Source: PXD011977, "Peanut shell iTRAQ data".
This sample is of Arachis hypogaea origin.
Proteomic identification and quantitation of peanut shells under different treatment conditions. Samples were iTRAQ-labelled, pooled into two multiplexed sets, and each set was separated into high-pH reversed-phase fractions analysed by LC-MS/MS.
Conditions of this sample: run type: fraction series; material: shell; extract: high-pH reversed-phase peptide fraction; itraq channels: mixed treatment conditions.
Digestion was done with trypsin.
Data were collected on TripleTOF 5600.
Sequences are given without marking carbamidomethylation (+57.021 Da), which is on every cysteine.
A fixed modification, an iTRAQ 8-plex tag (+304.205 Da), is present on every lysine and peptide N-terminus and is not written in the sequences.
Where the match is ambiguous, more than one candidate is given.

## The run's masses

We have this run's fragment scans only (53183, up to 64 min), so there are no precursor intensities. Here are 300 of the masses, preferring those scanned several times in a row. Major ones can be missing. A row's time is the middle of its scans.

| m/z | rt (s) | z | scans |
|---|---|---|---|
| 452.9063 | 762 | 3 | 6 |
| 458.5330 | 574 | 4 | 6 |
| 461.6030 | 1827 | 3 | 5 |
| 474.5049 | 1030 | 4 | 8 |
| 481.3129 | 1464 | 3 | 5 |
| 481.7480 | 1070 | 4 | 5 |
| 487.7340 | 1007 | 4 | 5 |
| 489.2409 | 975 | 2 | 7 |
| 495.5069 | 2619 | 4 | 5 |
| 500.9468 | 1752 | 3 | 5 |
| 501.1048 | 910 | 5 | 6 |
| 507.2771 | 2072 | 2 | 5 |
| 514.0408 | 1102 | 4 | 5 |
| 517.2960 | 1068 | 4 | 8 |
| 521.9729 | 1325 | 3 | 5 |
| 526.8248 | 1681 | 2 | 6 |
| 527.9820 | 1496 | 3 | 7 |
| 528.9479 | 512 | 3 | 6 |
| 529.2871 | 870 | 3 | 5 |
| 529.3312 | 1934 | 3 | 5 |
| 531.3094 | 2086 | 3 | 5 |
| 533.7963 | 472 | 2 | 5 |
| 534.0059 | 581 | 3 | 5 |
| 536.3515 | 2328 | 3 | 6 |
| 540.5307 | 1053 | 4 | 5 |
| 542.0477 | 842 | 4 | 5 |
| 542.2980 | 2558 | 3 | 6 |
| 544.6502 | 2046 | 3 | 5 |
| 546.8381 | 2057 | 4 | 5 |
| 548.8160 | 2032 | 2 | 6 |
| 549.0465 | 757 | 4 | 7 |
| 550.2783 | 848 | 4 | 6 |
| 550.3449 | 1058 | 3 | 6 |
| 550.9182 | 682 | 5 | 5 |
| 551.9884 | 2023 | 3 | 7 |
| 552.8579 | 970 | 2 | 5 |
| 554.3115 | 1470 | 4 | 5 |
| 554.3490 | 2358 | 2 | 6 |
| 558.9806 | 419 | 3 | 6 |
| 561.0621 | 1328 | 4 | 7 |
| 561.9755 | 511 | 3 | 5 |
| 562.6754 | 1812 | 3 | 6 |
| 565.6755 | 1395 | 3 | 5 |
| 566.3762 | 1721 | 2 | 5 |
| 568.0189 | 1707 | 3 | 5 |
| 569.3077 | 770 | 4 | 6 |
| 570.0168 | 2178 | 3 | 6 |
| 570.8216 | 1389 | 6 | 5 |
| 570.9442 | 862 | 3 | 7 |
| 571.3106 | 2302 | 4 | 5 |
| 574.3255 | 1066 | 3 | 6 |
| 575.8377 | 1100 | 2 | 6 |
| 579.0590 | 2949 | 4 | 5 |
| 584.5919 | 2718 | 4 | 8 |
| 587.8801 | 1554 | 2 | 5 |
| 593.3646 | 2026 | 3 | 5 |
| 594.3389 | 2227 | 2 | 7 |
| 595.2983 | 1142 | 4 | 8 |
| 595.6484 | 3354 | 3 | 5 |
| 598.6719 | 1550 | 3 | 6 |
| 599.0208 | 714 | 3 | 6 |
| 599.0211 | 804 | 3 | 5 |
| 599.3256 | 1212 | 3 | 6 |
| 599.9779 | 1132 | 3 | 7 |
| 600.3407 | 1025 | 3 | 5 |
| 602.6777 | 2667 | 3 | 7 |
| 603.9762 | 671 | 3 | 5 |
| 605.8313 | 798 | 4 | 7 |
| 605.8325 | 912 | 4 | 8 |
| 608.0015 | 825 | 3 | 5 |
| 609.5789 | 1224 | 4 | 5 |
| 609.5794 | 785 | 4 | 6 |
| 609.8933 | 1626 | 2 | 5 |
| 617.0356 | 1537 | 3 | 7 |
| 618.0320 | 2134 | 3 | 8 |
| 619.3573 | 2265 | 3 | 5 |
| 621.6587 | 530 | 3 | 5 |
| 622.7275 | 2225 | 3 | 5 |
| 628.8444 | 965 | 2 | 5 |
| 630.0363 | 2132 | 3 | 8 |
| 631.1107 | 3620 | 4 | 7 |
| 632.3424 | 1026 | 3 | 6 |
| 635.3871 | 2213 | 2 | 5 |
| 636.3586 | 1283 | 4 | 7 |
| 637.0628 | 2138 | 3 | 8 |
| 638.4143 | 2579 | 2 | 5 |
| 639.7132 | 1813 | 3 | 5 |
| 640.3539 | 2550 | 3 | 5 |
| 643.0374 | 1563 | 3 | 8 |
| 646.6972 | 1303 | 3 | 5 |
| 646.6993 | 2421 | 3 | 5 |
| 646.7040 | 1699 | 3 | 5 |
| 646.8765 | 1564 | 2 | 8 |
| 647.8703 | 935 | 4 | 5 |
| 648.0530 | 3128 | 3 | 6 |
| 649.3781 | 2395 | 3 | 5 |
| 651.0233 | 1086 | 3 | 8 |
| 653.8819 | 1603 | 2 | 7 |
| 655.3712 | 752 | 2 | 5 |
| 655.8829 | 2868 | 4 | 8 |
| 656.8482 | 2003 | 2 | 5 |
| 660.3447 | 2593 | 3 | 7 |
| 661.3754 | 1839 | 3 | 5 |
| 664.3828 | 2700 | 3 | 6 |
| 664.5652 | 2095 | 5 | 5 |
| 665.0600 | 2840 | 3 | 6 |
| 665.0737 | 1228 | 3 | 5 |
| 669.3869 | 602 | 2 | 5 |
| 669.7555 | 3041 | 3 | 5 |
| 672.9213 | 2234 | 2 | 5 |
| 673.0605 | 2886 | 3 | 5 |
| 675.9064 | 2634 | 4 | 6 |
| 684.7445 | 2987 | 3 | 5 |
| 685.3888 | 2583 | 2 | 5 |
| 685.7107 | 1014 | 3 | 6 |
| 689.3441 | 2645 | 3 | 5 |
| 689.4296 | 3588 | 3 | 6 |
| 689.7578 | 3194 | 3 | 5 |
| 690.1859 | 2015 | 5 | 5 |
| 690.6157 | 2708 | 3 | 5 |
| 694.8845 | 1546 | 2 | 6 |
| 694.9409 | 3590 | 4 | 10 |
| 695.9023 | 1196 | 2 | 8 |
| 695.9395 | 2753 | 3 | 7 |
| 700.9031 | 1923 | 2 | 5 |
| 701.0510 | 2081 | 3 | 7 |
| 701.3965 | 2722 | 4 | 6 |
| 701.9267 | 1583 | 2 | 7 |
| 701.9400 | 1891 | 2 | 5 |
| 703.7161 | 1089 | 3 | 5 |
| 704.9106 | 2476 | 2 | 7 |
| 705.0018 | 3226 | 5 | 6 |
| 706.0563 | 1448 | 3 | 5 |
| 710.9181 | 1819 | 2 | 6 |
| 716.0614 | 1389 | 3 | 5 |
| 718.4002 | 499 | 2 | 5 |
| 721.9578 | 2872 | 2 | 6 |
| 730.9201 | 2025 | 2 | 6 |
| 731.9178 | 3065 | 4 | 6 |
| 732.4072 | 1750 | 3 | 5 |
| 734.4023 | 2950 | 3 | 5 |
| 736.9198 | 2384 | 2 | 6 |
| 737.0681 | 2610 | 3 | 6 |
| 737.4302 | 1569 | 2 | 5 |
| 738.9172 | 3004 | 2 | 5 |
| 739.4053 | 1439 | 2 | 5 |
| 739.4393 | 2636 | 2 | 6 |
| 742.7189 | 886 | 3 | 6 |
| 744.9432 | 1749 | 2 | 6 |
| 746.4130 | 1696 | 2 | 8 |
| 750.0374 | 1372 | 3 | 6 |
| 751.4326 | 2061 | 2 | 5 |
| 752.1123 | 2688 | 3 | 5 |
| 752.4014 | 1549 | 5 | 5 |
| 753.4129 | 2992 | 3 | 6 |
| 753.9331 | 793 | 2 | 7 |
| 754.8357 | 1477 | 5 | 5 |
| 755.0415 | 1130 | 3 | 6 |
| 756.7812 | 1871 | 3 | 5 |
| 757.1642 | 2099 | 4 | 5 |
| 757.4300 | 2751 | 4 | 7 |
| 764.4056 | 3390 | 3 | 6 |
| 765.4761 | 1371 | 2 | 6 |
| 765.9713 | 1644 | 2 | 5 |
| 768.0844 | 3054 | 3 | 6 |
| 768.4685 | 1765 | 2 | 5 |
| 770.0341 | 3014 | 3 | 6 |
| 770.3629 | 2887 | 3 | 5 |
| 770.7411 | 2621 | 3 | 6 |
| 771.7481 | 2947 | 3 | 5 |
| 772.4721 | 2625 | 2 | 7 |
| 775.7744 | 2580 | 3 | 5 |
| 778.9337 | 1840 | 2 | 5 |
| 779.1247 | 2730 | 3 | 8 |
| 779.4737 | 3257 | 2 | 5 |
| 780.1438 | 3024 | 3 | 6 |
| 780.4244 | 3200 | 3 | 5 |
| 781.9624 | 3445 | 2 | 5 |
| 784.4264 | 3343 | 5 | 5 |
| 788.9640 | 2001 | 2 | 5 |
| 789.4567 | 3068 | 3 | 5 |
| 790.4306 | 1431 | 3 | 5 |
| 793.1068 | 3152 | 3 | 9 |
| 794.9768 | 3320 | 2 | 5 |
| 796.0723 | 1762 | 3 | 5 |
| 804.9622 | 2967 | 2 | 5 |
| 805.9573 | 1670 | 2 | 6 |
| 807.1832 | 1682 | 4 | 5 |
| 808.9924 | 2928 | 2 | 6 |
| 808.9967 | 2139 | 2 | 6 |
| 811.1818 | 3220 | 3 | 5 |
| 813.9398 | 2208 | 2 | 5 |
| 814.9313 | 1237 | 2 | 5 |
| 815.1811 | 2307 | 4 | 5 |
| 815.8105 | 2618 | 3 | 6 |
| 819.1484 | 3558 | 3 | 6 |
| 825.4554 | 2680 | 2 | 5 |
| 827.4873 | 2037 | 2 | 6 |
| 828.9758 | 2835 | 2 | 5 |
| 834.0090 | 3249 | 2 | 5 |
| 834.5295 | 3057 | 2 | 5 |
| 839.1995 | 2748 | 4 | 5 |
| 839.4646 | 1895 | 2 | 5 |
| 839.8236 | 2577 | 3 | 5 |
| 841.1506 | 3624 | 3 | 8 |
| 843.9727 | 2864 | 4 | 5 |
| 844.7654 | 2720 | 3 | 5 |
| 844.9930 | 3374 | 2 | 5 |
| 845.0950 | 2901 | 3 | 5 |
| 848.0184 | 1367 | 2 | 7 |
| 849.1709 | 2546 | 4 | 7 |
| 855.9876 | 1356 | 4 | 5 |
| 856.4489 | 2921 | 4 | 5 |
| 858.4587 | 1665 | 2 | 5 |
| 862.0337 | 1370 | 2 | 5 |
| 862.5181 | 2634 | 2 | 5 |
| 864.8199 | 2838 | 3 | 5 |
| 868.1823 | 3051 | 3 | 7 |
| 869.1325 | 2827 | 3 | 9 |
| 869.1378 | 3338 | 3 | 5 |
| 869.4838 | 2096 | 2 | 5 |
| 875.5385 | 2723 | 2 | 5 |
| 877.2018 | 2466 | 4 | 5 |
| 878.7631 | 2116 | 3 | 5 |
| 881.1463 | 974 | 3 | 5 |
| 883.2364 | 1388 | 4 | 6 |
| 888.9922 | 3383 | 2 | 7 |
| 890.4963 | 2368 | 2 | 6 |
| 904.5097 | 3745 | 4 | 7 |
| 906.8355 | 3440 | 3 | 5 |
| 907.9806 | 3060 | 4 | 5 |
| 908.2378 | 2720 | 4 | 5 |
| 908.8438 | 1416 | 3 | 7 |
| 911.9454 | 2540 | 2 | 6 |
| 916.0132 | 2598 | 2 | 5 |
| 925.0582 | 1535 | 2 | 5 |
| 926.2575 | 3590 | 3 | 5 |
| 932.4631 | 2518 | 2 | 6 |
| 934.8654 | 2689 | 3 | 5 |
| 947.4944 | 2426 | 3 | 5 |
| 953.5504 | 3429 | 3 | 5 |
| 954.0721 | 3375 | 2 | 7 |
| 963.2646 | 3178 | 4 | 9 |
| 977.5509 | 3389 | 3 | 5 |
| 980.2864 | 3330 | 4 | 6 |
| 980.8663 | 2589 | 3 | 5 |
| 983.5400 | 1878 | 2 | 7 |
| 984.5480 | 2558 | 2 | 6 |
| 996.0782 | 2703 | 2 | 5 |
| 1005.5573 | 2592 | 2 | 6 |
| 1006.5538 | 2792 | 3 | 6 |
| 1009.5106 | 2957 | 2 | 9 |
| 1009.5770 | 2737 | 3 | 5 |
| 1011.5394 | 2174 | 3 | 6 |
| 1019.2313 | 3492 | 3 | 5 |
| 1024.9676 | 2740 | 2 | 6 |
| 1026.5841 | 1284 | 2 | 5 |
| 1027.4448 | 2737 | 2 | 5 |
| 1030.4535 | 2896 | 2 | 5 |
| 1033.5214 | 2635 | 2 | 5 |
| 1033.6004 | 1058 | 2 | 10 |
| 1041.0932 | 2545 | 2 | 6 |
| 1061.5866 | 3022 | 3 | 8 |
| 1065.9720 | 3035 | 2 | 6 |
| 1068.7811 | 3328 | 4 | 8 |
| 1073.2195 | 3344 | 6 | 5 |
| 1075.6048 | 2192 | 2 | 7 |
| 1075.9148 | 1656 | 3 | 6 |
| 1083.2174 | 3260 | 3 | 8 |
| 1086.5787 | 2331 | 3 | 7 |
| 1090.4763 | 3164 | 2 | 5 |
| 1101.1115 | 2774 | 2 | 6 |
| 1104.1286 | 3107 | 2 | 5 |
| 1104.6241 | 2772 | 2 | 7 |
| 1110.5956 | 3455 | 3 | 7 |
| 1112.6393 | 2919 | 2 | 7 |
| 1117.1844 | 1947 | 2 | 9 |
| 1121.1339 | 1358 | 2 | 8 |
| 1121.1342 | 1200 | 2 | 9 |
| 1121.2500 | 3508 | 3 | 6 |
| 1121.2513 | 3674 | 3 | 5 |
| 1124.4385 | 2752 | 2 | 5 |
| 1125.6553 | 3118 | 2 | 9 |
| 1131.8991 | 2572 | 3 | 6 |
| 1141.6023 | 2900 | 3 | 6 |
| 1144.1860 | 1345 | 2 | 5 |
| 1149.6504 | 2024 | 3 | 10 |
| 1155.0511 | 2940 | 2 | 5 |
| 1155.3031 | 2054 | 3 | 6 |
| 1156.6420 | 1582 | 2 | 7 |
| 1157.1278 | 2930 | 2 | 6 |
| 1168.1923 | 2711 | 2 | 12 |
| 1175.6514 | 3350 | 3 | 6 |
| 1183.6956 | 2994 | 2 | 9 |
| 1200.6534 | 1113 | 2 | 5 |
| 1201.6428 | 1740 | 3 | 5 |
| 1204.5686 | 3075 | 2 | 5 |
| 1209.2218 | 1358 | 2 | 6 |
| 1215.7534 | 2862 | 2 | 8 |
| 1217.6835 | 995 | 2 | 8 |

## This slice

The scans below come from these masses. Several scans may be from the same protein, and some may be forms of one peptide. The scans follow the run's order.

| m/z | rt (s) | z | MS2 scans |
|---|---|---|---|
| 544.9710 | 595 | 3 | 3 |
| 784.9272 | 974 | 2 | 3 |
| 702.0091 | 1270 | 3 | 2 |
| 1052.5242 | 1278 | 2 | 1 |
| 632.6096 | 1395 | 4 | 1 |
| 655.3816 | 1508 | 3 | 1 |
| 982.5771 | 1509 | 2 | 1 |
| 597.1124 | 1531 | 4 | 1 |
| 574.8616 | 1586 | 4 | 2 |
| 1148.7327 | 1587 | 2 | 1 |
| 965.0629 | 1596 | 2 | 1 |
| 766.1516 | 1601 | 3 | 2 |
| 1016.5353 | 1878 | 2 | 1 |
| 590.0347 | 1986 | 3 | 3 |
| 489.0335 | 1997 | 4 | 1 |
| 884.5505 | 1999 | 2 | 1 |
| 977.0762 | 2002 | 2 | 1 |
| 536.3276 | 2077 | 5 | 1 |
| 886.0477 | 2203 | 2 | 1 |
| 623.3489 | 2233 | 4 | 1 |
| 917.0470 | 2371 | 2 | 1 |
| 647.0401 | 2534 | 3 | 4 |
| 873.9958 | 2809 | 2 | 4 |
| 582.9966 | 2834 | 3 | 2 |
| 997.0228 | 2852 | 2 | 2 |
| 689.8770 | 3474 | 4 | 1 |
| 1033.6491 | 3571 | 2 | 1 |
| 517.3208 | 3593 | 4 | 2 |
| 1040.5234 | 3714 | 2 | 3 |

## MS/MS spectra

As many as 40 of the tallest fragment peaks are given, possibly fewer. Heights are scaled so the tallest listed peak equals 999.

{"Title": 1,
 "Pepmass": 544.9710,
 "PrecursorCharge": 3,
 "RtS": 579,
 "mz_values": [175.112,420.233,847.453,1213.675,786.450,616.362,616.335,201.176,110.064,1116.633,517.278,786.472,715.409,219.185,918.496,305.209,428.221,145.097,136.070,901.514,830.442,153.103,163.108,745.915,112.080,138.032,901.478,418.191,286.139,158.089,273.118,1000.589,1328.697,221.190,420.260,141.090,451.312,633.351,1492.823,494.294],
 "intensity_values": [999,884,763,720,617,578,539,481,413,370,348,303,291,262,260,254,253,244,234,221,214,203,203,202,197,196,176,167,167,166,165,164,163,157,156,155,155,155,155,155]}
Assignment: DGRVDAVVVGADR
Conf.: confident
Protein: Methylthioribose-1-phosphate isomerase (Ahy_A08g040718, A0A445C039)
Fragment annotation: 420.233 b1 | 847.453 b5 | 1213.675 y12 | 786.450 y8 | 616.335 y6 | 1116.633 b8 | 517.278 y5 | 715.409 y7 | 918.496 b6 | 830.442 b5-NH3 | 901.478 y9 | 286.139 int. VDA | 273.118 y2-NH3 | 633.351 b3

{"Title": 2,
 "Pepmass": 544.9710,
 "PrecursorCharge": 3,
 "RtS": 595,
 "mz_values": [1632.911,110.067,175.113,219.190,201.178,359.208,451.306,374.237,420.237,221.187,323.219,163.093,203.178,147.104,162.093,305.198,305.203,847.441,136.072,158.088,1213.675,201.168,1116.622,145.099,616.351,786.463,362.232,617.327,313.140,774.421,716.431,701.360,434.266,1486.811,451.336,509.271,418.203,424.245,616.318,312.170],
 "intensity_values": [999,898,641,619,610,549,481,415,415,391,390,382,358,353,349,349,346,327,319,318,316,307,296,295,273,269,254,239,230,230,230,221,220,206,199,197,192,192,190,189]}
The same precursor as scan 1 and at about the same time. Recurring here: scan 1's b1, b5, b8, y8 and y12.
Assignment: DGRVDAVVVGADR
Conf.: probable
Protein: Methylthioribose-1-phosphate isomerase (Ahy_A08g040718, A0A445C039)
Fragment annotation: 420.237 b1 | 847.441 b5 | 1213.675 y12 | 1116.622 b8 | 616.351 y6 | 786.463 y8 | 418.203 y4

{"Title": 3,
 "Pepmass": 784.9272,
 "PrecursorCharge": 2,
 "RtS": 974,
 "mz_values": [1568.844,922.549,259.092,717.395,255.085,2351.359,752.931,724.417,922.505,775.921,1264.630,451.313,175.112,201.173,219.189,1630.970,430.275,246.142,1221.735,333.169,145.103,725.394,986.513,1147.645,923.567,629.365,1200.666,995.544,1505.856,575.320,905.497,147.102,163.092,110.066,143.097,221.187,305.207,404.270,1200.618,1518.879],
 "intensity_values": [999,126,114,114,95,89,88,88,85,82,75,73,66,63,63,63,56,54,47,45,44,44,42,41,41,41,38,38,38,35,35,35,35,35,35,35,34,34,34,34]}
Assignment: TIAM[Oxidation]DGTEGVVR
Conf.: possible
Protein: ATP synthase subunit beta (Ahy_B09g099922, A0A444XW75), if the peptide is right
Fragment annotation: 717.395 y7 | 775.921 precursor-H2O^2 | 430.275 y4

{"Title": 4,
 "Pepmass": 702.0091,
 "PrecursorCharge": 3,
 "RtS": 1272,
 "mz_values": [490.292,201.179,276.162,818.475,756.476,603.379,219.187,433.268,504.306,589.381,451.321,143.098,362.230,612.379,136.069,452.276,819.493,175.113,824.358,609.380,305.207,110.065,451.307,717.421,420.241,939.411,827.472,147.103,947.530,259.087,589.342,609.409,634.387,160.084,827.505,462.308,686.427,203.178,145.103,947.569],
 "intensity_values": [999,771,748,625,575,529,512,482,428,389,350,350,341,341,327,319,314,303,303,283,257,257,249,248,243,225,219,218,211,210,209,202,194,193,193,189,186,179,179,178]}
Assignment: GQVQTEFADMTSNDTR
Conf.: probable
Protein: Small-subunit processome Utp12 domain-containing protein (Ahy_B01g055602, A0A445AWR4)
Fragment annotation: 490.292 b2 | 276.162 y2 | 818.475 b5 | 362.230 b1 | 824.358 y7 | 717.421 b4

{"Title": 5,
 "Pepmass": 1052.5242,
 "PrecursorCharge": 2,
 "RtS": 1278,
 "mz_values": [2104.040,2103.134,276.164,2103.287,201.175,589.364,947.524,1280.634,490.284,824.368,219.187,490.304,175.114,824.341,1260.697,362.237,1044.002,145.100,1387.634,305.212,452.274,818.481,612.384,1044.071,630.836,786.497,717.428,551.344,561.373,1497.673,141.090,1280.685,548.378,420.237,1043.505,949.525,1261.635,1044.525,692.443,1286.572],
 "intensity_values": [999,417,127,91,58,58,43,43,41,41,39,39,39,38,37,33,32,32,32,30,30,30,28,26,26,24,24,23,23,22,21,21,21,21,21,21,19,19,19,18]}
Same neutral mass as scan 4, at another charge and at about the same time. The peaks in common include that scan's b1, b2, b4, b5, y2 and y7.
Assignment: GQVQTEFADMTSNDTR
Conf.: confident
Protein: Small-subunit processome Utp12 domain-containing protein (Ahy_B01g055602, A0A445AWR4)
Fragment annotation: 276.164 y2 | 589.364 b3 | 947.524 b6 | 1280.634 b9 | 490.284 b2 | 824.368 y7 | 362.237 b1 | 1044.002 precursor-NH3^2 | 818.481 b5 | 717.428 b4 | 561.373 a3 | 1043.505 precursor-H2O^2

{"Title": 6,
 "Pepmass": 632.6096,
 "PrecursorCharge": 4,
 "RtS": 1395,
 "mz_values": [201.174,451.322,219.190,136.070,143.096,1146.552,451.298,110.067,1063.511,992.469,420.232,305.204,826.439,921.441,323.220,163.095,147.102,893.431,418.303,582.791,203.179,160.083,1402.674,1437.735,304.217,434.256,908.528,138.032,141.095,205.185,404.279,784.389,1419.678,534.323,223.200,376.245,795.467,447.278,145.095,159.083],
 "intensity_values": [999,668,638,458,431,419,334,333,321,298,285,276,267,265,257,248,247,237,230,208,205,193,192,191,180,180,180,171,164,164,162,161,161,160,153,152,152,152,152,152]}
Assignment: DYSGGHAATVSSVLVTNLK
Conf.: probable
Protein: Maf-like protein (Ahy_A03g010149, A0A445DLB3)
Fragment annotation: 451.322 y1 | 1146.552 b9-H2O | 1063.511 b8 | 992.469 b7 | 420.232 b1 | 921.441 b6 | 582.791 b9^2 | 784.389 b5 | 1419.678 b12-H2O | 795.467 y13-NH3^2

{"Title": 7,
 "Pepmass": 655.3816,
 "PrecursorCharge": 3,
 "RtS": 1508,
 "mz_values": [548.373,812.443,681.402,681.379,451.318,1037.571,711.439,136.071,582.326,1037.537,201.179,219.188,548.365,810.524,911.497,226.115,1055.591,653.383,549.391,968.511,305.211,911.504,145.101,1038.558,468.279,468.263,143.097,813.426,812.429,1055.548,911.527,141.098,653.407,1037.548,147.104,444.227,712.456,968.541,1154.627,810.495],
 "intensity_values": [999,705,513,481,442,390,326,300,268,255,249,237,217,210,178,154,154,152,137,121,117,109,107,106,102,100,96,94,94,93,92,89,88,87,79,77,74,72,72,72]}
Assignment: YGGVMVGSVVYPK
Conf.: confident
Protein: EGF-like calcium-binding domain-containing protein (Ahy_B04g071505, A0A444ZKV4)
Fragment annotation: 548.373 y2 | 681.379 b4 | 451.318 y1 | 711.439 y3 | 582.326 b3 | 1037.537 b8-H2O | 911.497 b6 | 968.511 b7 | 305.211 whole tag | 468.279 b1 | 813.426 b5 13C | 812.429 b5 | 1055.548 b8 | 1154.627 b9 | 810.495 y4

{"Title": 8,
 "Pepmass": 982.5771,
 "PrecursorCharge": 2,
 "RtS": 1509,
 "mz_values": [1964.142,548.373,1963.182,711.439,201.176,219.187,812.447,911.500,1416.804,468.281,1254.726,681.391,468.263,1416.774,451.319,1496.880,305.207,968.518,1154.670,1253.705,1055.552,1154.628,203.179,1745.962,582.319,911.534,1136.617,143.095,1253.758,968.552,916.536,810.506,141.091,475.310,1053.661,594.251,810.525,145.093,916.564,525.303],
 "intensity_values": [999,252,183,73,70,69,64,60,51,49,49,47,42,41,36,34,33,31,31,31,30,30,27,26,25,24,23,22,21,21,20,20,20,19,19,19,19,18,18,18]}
The same neutral mass as scan 7, in a different charge state and at about the same time. Recurring here: scan 7's b6, b7, b8, b9, y1, y2, y3 and y4.
Assignment: YGGVMVGSVVYPK
Conf.: confident
Protein: EGF-like calcium-binding domain-containing protein (Ahy_B04g071505, A0A444ZKV4)
Fragment annotation: 548.373 y2 | 711.439 y3 | 812.447 b5 | 911.500 b6 | 468.281 b1 | 681.391 b4 | 1416.774 b11 | 451.319 y1 | 1496.880 y12 | 968.518 b7 | 1253.705 b10 | 1055.552 b8 | 1154.628 b9 | 582.319 b3 | 1136.617 b9-H2O | 810.506 y4 | 525.303 b2

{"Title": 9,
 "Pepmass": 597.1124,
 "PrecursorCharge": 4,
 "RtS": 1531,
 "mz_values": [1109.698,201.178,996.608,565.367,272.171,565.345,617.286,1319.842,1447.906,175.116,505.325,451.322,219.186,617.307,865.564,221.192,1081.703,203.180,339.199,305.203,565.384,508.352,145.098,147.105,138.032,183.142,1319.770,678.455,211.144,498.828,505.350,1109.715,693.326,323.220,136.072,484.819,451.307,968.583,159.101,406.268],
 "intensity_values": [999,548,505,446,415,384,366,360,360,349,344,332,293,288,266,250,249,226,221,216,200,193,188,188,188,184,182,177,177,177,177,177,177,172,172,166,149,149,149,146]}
Assignment: KAGMIPLQMELGGK
Conf.: confident
Protein: NADP-dependent glyceraldehyde-3-phosphate dehydrogenase (Ahy_A01g001353, A0A445ENB5)
Fragment annotation: 1109.698 b5 | 996.608 b4 | 565.367 y3 | 1319.842 b7 | 1447.906 b8 | 451.322 y1 | 865.564 b3 | 1081.703 a5 | 508.352 y2 | 678.455 y4

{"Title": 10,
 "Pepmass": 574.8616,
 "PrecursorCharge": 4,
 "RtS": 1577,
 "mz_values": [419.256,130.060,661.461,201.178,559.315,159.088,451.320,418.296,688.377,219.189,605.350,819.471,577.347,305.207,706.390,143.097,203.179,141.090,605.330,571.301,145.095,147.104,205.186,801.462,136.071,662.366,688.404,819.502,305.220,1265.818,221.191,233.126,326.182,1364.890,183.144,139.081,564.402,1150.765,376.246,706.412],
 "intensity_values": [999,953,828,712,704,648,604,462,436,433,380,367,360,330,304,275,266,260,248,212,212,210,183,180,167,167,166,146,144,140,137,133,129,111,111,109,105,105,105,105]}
Assignment: NWTLLVDGKPIK
Conf.: possible
Also possible: NWTLIVDGKPIK (possible)
Protein: Bet v I/Major latex protein domain-containing protein (Ahy_A07g031744, A0A445C4U8)
Fragment annotation (top candidate): 419.256 b1 | 661.461 y3 | 451.320 y1 | 688.377 b3-H2O | 819.471 b4 | 577.347 a2 | 706.390 b3 | 605.330 b2 | 801.462 b4-H2O | 1265.818 y6 | 1364.890 y7 | 564.402 y2 | 1150.765 y5

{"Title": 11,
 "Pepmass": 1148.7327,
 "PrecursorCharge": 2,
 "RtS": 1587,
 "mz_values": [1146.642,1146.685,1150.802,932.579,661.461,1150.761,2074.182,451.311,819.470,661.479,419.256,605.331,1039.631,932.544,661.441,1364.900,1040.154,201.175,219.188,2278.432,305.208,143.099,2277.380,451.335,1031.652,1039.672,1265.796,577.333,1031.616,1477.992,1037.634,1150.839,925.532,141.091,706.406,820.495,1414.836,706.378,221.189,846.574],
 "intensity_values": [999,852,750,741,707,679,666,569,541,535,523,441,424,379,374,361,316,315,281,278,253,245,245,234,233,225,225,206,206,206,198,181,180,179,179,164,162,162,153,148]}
Assignment: NWTLLVDGKPIK
Conf.: possible
Also possible: NWTLIVDGKPIK (possible)
Protein: Bet v I/Major latex protein domain-containing protein (Ahy_A07g031744, A0A445C4U8)
Fragment annotation (top candidate): 1146.642 b7 | 661.461 y3 | 1150.761 y5 | 451.311 y1 | 819.470 b4 | 419.256 b1 | 605.331 b2 | 932.544 b5 | 1265.796 y6 | 577.333 a2 | 1031.616 b6 | 706.378 b3

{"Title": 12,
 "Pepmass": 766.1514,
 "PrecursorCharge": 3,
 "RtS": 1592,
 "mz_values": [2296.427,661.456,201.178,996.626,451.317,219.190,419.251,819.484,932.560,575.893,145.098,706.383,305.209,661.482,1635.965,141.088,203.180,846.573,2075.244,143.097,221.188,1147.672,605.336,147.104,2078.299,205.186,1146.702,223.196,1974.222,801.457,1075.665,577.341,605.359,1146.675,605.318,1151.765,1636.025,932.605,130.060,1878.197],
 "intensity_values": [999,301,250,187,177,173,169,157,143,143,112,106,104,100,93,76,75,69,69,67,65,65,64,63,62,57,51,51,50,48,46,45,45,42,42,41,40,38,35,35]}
Assignment: NWTLLVDGKPIK
Conf.: possible
Also possible: NWTLIVDGKPIK (possible)
Protein: Bet v I/Major latex protein domain-containing protein (Ahy_A07g031744, A0A445C4U8)
Fragment annotation (top candidate): 2296.427 precursor | 661.456 y3 | 451.317 y1 | 419.251 b1 | 932.560 b5 | 575.893 y5^2 | 706.383 b3 | 1635.965 b9 | 605.336 b2 | 801.457 b4-H2O | 577.341 a2 | 605.359 int. DGK | 1878.197 y11

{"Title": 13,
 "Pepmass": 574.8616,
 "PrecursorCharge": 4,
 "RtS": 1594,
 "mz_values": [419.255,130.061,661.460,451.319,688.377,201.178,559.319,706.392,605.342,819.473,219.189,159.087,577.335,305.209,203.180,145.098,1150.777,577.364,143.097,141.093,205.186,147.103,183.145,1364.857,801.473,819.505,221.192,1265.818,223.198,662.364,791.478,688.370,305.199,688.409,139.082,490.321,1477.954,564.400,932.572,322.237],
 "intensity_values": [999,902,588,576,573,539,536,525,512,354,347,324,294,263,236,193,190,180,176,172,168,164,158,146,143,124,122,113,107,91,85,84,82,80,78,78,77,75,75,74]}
Assignment: NWTLLVDGKPIK
Conf.: possible
Also possible: NWTLIVDGKPIK (possible)
Protein: Bet v I/Major latex protein domain-containing protein (Ahy_A07g031744, A0A445C4U8)
Fragment annotation (top candidate): 419.255 b1 | 661.460 y3 | 451.319 y1 | 706.392 b3 | 605.342 b2 | 819.473 b4 | 577.335 a2 | 1150.777 y5 | 1364.857 y7 | 1265.818 y6 | 791.478 a4 | 688.370 b3-H2O | 1477.954 y8 | 564.400 y2

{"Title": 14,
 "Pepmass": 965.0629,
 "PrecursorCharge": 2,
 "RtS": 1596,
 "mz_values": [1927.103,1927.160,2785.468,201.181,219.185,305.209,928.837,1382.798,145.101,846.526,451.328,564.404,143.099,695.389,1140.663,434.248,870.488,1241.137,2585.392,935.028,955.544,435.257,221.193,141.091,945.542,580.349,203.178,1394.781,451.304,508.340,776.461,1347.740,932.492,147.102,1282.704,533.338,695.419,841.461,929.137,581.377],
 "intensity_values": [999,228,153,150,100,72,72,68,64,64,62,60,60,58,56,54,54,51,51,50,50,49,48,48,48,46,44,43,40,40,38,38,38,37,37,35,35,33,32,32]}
Assignment: none found

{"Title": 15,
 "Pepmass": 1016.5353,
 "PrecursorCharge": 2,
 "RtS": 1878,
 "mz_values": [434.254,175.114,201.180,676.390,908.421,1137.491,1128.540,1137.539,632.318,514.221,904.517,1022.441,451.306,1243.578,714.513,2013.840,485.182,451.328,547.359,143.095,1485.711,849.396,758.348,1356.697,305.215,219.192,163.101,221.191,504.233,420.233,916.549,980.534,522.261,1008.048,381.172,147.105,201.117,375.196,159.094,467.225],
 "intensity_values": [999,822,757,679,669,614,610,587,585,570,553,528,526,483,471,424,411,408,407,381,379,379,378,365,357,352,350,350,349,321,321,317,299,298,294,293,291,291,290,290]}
Assignment: ELELDQLEYYQER
Conf.: confident
Protein: [fructose-bisphosphate aldolase]-lysine N-methyltransferase (Ahy_B03g062531, A0A444ZUE2)
Fragment annotation: 434.254 b1 | 676.390 b3 | 1128.540 y8 | 904.517 b5 | 1243.578 y9 | 1485.711 y11 | 758.348 y5 | 305.215 whole tag

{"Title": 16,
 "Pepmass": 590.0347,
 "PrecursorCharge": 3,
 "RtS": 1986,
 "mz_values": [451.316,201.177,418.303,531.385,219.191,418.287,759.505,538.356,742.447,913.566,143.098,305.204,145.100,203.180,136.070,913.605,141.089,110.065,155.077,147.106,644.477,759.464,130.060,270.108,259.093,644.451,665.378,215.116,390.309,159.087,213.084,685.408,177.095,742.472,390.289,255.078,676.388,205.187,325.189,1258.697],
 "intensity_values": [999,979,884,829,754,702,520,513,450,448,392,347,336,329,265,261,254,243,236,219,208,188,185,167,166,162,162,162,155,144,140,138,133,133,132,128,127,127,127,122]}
Assignment: IIIDPGIGFSK
Conf.: confident
Protein: Pterin-binding domain-containing protein (Ahy_A07g037254, A0A445CI71)
Fragment annotation: 451.316 y1 | 418.303 b1 | 531.385 b2 | 759.505 b4 | 538.356 y2 | 742.447 y4 | 913.566 b6 | 644.477 b3 | 390.309 a1 | 685.408 y3 | 325.189 int. PGIG

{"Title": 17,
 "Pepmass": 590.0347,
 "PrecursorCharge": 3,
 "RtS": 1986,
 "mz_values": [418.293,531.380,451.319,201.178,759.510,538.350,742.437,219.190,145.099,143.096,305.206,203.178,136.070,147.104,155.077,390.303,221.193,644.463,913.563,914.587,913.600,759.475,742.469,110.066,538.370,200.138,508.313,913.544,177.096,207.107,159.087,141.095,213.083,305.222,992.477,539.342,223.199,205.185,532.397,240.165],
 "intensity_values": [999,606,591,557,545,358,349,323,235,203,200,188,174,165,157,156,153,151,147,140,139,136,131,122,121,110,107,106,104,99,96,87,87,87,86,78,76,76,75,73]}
Same precursor as scan 16 and at about the same time. The peaks in common include scan 16's b1, b2, b3, b6, y1, y2 and y4.
Assignment: IIIDPGIGFSK
Conf.: confident
Protein: Pterin-binding domain-containing protein (Ahy_A07g037254, A0A445CI71)
Fragment annotation: 418.293 b1 | 531.380 b2 | 451.319 y1 | 538.350 y2 | 742.437 y4 | 390.303 a1 | 644.463 b3 | 913.563 b6

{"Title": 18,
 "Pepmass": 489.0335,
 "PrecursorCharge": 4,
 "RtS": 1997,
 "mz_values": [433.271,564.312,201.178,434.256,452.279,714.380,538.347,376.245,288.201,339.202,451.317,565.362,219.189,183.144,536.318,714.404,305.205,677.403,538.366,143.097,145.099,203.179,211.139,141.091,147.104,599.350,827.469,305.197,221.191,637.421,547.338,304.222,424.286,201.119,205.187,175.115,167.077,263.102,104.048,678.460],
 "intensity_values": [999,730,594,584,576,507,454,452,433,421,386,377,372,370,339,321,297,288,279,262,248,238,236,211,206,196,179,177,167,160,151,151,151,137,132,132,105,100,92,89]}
Assignment: AGMIPLQMELGGK
Conf.: confident
Protein: NADP-dependent glyceraldehyde-3-phosphate dehydrogenase (Ahy_A01g001353, A0A445ENB5)
Fragment annotation: 433.271 b2 | 564.312 b3 | 376.245 b1 | 339.202 int. PLQ | 451.317 y1 | 565.362 y3 | 536.318 a3 | 677.403 b4

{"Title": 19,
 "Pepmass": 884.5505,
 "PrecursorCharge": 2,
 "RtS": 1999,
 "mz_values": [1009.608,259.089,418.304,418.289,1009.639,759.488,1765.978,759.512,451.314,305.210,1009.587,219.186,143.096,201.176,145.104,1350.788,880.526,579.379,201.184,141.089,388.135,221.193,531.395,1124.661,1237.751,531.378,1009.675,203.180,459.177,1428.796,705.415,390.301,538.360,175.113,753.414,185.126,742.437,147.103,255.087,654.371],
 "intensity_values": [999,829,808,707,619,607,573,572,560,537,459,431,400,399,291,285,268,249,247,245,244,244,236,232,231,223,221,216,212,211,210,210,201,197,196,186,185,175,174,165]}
Same neutral mass as scan 16, at another charge and at about the same time. The peaks in common include scan 16's b1, b2, b4, y1 and y4.
Assignment: IIIDPGIGFSK
Conf.: confident
Protein: Pterin-binding domain-containing protein (Ahy_A07g037254, A0A445CI71)
Fragment annotation: 1009.608 y7 | 418.304 b1 | 759.488 b4 | 451.314 y1 | 305.210 whole tag | 1350.788 y10 | 531.378 b2 | 390.301 a1 | 742.437 y4

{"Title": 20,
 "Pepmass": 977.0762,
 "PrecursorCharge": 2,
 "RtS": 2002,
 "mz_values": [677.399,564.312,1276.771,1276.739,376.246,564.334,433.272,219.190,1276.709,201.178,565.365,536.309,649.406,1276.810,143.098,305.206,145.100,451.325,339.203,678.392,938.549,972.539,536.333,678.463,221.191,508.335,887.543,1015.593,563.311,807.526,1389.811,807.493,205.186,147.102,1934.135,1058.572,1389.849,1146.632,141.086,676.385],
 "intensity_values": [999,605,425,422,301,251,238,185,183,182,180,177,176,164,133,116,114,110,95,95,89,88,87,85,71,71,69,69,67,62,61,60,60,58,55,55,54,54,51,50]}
The same neutral mass as scan 18, in a different charge state and at about the same time. Shared peaks include that scan's b1, b2, b3, b4, y1 and y3.
Assignment: AGMIPLQMELGGK
Conf.: confident
Protein: NADP-dependent glyceraldehyde-3-phosphate dehydrogenase (Ahy_A01g001353, A0A445ENB5)
Fragment annotation: 677.399 b4 | 564.312 b3 | 376.246 b1 | 433.272 b2 | 1276.709 y9 | 565.365 y3 | 536.309 a3 | 649.406 a4 | 451.325 y1 | 339.203 int. PLQ | 508.335 y2 | 887.543 b6 | 1015.593 b7 | 1389.811 y10 | 807.493 y5 | 1146.632 b8

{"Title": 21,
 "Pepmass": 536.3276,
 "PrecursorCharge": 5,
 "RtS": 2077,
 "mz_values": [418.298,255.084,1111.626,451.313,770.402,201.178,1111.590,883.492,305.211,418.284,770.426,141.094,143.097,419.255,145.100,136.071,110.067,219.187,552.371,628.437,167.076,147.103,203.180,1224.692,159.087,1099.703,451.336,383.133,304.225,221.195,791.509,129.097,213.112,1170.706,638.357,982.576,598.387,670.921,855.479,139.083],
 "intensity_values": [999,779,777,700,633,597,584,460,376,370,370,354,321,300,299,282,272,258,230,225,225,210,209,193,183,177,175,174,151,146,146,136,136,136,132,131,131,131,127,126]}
Assignment: NHVDLVELLGIADTKK
Conf.: confident
Protein: serine--tRNA ligase (Ahy_A06g027408, A0A445CNK2)
Fragment annotation: 451.313 y1 | 770.402 b4 | 1111.590 b7 | 883.492 b5 | 305.211 whole tag | 419.255 b1 | 1224.692 b8 | 1099.703 y4 | 638.357 b3-NH3 | 982.576 b6 | 670.921 y7^2

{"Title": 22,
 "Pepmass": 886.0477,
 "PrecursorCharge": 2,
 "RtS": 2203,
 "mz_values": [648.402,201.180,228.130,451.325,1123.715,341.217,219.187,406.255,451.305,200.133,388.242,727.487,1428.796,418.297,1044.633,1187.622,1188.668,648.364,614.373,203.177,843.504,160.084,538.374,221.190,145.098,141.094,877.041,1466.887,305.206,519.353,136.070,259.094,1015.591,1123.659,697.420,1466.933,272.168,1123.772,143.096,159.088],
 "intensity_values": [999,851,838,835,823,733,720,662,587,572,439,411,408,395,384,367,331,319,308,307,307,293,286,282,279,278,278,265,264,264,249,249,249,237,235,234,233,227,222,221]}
Assignment: TIEPWILYK
Conf.: probable
Protein: riboflavin kinase (Ahy_A03g011695, A0A445DRG8)
Fragment annotation: 451.325 y1 | 406.255 b1 | 614.373 y2 | 877.041 precursor-H2O^2 | 519.353 b2

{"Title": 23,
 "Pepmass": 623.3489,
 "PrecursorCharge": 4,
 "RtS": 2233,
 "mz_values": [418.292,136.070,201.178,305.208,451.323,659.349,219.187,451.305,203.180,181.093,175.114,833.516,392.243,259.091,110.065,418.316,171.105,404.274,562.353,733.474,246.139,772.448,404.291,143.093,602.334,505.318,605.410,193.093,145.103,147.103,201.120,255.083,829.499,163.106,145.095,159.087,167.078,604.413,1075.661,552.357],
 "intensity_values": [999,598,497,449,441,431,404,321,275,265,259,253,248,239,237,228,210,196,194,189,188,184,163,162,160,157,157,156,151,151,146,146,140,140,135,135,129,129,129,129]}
Assignment: IPSAVGYQPTLATDLGGLQER
Conf.: possible
Protein: ATP synthase subunit beta (Ahy_B09g099922, A0A444XW75), if the peptide is right
Fragment annotation: 418.292 b1 | 659.349 y6 | 602.334 y5 | 829.499 b6

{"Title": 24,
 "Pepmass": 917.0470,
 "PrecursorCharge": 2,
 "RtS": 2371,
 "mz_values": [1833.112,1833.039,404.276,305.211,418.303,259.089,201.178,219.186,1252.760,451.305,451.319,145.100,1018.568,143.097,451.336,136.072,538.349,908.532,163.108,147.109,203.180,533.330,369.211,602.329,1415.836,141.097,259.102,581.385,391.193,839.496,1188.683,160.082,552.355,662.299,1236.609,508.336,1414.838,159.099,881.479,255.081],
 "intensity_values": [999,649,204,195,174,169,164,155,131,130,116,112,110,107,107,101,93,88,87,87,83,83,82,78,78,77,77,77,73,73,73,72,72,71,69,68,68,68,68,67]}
Assignment: LYPVEILYSK
Conf.: possible
Protein: RNA helicase (Ahy_B03g061830, A0A444ZS48), if the peptide is right
Fragment annotation: 1833.112 precursor | 418.303 b1 | 1252.760 y8 | 451.319 y1 | 538.349 y2 | 908.532 precursor-NH3^2 | 1415.836 y9

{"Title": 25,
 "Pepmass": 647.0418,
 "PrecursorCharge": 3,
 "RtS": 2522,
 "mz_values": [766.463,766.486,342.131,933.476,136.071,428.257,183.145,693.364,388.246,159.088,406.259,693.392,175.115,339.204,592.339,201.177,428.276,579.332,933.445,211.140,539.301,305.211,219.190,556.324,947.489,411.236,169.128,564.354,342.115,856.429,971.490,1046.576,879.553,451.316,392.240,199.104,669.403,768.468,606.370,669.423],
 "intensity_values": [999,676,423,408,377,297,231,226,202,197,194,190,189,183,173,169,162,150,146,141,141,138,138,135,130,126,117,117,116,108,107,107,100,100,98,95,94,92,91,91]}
Assignment: FPGAPQSALDISK
Conf.: probable
Protein: Rop guanine nucleotide exchange factor (Ahy_B09g094880, A0A444XCH0)
Fragment annotation: 766.463 y4 | 305.211 whole tag | 879.553 y5 | 451.316 y1

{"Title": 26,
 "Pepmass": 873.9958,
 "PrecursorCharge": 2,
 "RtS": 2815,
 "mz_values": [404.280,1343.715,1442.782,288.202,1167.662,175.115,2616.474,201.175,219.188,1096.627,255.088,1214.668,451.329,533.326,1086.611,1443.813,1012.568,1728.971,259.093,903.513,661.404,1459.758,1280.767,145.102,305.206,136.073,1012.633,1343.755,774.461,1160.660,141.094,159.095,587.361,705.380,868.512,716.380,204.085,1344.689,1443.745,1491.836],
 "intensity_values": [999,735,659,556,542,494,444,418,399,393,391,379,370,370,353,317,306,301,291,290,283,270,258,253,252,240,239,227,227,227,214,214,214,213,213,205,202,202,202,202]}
Assignment: VEQLEQEVAELR
Conf.: confident
Protein: TBC1 domain family member 9B (Ahy_B09g099491, A0A444XU18)
Fragment annotation: 404.280 b1 | 288.202 y2 | 533.326 b2 | 903.513 b5 | 1459.758 b10 | 774.461 b4 | 587.361 y5 | 716.380 y6

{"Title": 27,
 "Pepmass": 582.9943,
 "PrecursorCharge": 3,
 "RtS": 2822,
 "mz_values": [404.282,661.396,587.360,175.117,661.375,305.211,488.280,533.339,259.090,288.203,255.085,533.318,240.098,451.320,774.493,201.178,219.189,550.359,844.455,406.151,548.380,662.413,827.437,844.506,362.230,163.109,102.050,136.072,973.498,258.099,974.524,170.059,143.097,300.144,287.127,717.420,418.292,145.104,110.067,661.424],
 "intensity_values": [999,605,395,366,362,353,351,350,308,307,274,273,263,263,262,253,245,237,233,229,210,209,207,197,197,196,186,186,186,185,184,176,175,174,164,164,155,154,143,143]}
The same neutral mass as scan 26, at another charge and at about the same time. The peaks in common include scan 26's b1, b2, y2 and y5.
Assignment: VEQLEQEVAELR
Conf.: confident
Protein: TBC1 domain family member 9B (Ahy_B09g099491, A0A444XU18)
Fragment annotation: 404.282 b1 | 587.360 y5 | 175.117 y1 | 661.375 b3 | 305.211 whole tag | 488.280 y4 | 288.203 y2 | 533.318 b2 | 844.455 y7 | 827.437 y7-NH3 | 973.498 y8

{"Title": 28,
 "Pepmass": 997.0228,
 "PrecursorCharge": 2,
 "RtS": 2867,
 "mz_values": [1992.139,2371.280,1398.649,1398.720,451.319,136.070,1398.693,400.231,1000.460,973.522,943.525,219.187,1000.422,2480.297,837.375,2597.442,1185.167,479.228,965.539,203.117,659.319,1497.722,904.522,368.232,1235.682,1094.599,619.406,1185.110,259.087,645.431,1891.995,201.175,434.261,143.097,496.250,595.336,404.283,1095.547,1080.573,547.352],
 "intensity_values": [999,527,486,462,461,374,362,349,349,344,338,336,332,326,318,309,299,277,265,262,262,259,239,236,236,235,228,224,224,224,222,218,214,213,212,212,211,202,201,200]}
Assignment: not identified

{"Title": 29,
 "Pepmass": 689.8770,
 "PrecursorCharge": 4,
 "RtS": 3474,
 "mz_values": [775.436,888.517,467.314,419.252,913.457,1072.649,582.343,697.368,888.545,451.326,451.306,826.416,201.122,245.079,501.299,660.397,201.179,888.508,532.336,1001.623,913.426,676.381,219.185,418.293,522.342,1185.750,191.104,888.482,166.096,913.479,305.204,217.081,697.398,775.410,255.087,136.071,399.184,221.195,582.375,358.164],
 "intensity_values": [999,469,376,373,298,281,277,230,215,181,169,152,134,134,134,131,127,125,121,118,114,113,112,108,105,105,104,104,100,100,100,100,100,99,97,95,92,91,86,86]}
Assignment: NLQDIIAILGM[Oxidation]DELSEDDK
Conf.: probable
Protein: ATP synthase subunit beta (Ahy_B09g099922, A0A444XW75)
Fragment annotation: 775.436 b4 | 419.252 b1 | 1072.649 b7 | 451.326 y1 | 660.397 b3 | 888.508 b5 | 532.336 b2

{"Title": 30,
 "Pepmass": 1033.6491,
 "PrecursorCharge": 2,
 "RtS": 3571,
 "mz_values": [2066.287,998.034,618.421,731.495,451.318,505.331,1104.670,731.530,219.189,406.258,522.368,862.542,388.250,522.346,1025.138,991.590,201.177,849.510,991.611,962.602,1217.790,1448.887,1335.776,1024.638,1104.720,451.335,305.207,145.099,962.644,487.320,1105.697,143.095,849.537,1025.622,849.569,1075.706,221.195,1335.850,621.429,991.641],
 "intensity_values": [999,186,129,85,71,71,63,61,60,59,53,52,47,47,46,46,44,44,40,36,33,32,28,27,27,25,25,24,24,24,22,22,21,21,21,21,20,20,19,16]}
Assignment: TVLIMELINNVAK
Conf.: confident
Protein: ATP synthase subunit beta (Ahy_B09g099922, A0A444XW75)
Fragment annotation: 618.421 b3 | 731.495 b4 | 451.318 y1 | 505.331 b2 | 1104.670 b7 | 406.258 b1 | 862.542 b5 | 522.346 y2 | 1025.138 precursor-NH3^2 | 991.590 b6 | 849.510 y5 | 962.602 y6 | 1335.776 y9 | 1024.638 precursor-H2O^2 | 487.320 b2-H2O | 621.429 y3

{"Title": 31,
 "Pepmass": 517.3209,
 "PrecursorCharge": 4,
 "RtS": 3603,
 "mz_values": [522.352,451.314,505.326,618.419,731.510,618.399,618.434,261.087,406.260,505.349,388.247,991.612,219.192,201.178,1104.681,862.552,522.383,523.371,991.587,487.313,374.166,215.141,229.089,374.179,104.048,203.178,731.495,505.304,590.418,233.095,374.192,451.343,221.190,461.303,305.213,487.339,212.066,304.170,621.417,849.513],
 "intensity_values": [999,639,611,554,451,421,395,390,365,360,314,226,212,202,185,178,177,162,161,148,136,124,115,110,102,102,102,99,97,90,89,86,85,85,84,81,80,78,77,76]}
The same neutral mass as scan 30, in a different charge state. Shared peaks include scan 30's b4, b5, b6, b7, y1, y2, y3 and y5.
Assignment: TVLIMELINNVAK
Conf.: confident
Protein: ATP synthase subunit beta (Ahy_B09g099922, A0A444XW75)
Fragment annotation: 522.352 y2 | 451.314 y1 | 505.326 b2 | 618.419 b3 | 406.260 b1 | 1104.681 b7 | 862.552 b5 | 991.587 b6 | 487.313 b2-H2O | 731.495 b4 | 590.418 a3 | 305.213 whole tag | 621.417 y3 | 849.513 y5

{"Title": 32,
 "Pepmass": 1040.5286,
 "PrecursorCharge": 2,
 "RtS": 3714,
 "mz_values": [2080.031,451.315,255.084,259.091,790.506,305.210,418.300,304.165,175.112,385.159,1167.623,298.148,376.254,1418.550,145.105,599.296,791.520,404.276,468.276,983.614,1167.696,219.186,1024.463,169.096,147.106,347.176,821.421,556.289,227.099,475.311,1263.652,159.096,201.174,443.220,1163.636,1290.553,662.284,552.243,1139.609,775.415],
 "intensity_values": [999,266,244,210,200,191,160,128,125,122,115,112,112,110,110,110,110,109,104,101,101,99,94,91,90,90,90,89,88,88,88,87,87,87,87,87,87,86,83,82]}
Assignment: no confident match

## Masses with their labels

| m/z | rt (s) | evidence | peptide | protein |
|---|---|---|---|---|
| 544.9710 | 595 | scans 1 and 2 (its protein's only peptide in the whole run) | DGRVDAVVVGADR | Methylthioribose-1-phosphate isomerase (A0A445C039) (rests on one peptide) |
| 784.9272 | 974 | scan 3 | TIAM[Oxidation]DGTEGVVR (uncertain) | ATP synthase subunit beta (A0A444XW75), if the peptide is right |
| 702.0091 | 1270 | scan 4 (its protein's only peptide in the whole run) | GQVQTEFADMTSNDTR | Small-subunit processome Utp12 domain-containing protein (A0A445AWR4) (rests on one peptide) |
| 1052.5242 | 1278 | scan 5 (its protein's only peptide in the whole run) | GQVQTEFADMTSNDTR | Small-subunit processome Utp12 domain-containing protein (A0A445AWR4) (rests on one peptide) |
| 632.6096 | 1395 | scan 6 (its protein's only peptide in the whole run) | DYSGGHAATVSSVLVTNLK | Maf-like protein (A0A445DLB3) (rests on one peptide) |
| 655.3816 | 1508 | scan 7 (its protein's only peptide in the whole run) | YGGVMVGSVVYPK | EGF-like calcium-binding domain-containing protein (A0A444ZKV4) (rests on one peptide) |
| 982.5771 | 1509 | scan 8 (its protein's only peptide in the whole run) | YGGVMVGSVVYPK | EGF-like calcium-binding domain-containing protein (A0A444ZKV4) (rests on one peptide) |
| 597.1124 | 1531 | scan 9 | KAGMIPLQMELGGK | NADP-dependent glyceraldehyde-3-phosphate dehydrogenase (A0A445ENB5) |
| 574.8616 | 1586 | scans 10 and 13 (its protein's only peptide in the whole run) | NWTLLVDGKPIK (I or L uncertain) | Bet v I/Major latex protein domain-containing protein (A0A445C4U8) (rests on one peptide) |
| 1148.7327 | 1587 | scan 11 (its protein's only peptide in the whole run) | NWTLLVDGKPIK (I or L uncertain) | Bet v I/Major latex protein domain-containing protein (A0A445C4U8) (rests on one peptide) |
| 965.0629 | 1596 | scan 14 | unassigned | - |
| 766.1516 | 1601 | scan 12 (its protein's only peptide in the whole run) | NWTLLVDGKPIK (I or L uncertain) | Bet v I/Major latex protein domain-containing protein (A0A445C4U8) (rests on one peptide) |
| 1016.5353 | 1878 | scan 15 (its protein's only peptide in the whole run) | ELELDQLEYYQER | [fructose-bisphosphate aldolase]-lysine N-methyltransferase (A0A444ZUE2) (rests on one peptide) |
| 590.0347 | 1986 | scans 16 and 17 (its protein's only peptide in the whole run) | IIIDPGIGFSK | Pterin-binding domain-containing protein (A0A445CI71) (rests on one peptide) |
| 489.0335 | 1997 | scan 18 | AGMIPLQMELGGK | NADP-dependent glyceraldehyde-3-phosphate dehydrogenase (A0A445ENB5) |
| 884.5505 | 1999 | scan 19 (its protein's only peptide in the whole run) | IIIDPGIGFSK | Pterin-binding domain-containing protein (A0A445CI71) (rests on one peptide) |
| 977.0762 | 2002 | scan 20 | AGMIPLQMELGGK | NADP-dependent glyceraldehyde-3-phosphate dehydrogenase (A0A445ENB5) |
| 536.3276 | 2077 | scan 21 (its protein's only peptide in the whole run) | NHVDLVELLGIADTKK | serine--tRNA ligase (A0A445CNK2) (rests on one peptide) |
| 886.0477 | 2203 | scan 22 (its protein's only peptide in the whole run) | TIEPWILYK | riboflavin kinase (A0A445DRG8) (rests on one peptide) |
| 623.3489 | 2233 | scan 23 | IPSAVGYQPTLATDLGGLQER (uncertain) | ATP synthase subunit beta (A0A444XW75), if the peptide is right |
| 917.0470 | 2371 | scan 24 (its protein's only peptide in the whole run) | LYPVEILYSK (uncertain) | RNA helicase (A0A444ZS48), if the peptide is right (rests on one peptide) |
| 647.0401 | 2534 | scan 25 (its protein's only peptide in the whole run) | FPGAPQSALDISK | Rop guanine nucleotide exchange factor (A0A444XCH0) (rests on one peptide) |
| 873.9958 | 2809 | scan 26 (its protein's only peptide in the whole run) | VEQLEQEVAELR | TBC1 domain family member 9B (A0A444XU18) (rests on one peptide) |
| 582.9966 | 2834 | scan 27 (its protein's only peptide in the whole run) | VEQLEQEVAELR | TBC1 domain family member 9B (A0A444XU18) (rests on one peptide) |
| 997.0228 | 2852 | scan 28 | unassigned | - |
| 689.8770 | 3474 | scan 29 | NLQDIIAILGM[Oxidation]DELSEDDK | ATP synthase subunit beta (A0A444XW75) |
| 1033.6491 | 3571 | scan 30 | TVLIMELINNVAK | ATP synthase subunit beta (A0A444XW75) |
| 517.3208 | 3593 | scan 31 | TVLIMELINNVAK | ATP synthase subunit beta (A0A444XW75) |
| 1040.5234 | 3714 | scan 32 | unassigned | - |

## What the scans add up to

- Scans 9, 18 and 20: 2 peptides of NADP-dependent glyceraldehyde-3-phosphate dehydrogenase (Ahy_A01g001353, A0A445ENB5). These scans cover residues 255-268 of its 496 residues.
- Scans 29, 30 and 31: 2 peptides of ATP synthase subunit beta (Ahy_B09g099922, A0A444XW75). These scans cover residues 252-264 and 474-492 of its 570 residues. Scans 3 and 23 may belong here too.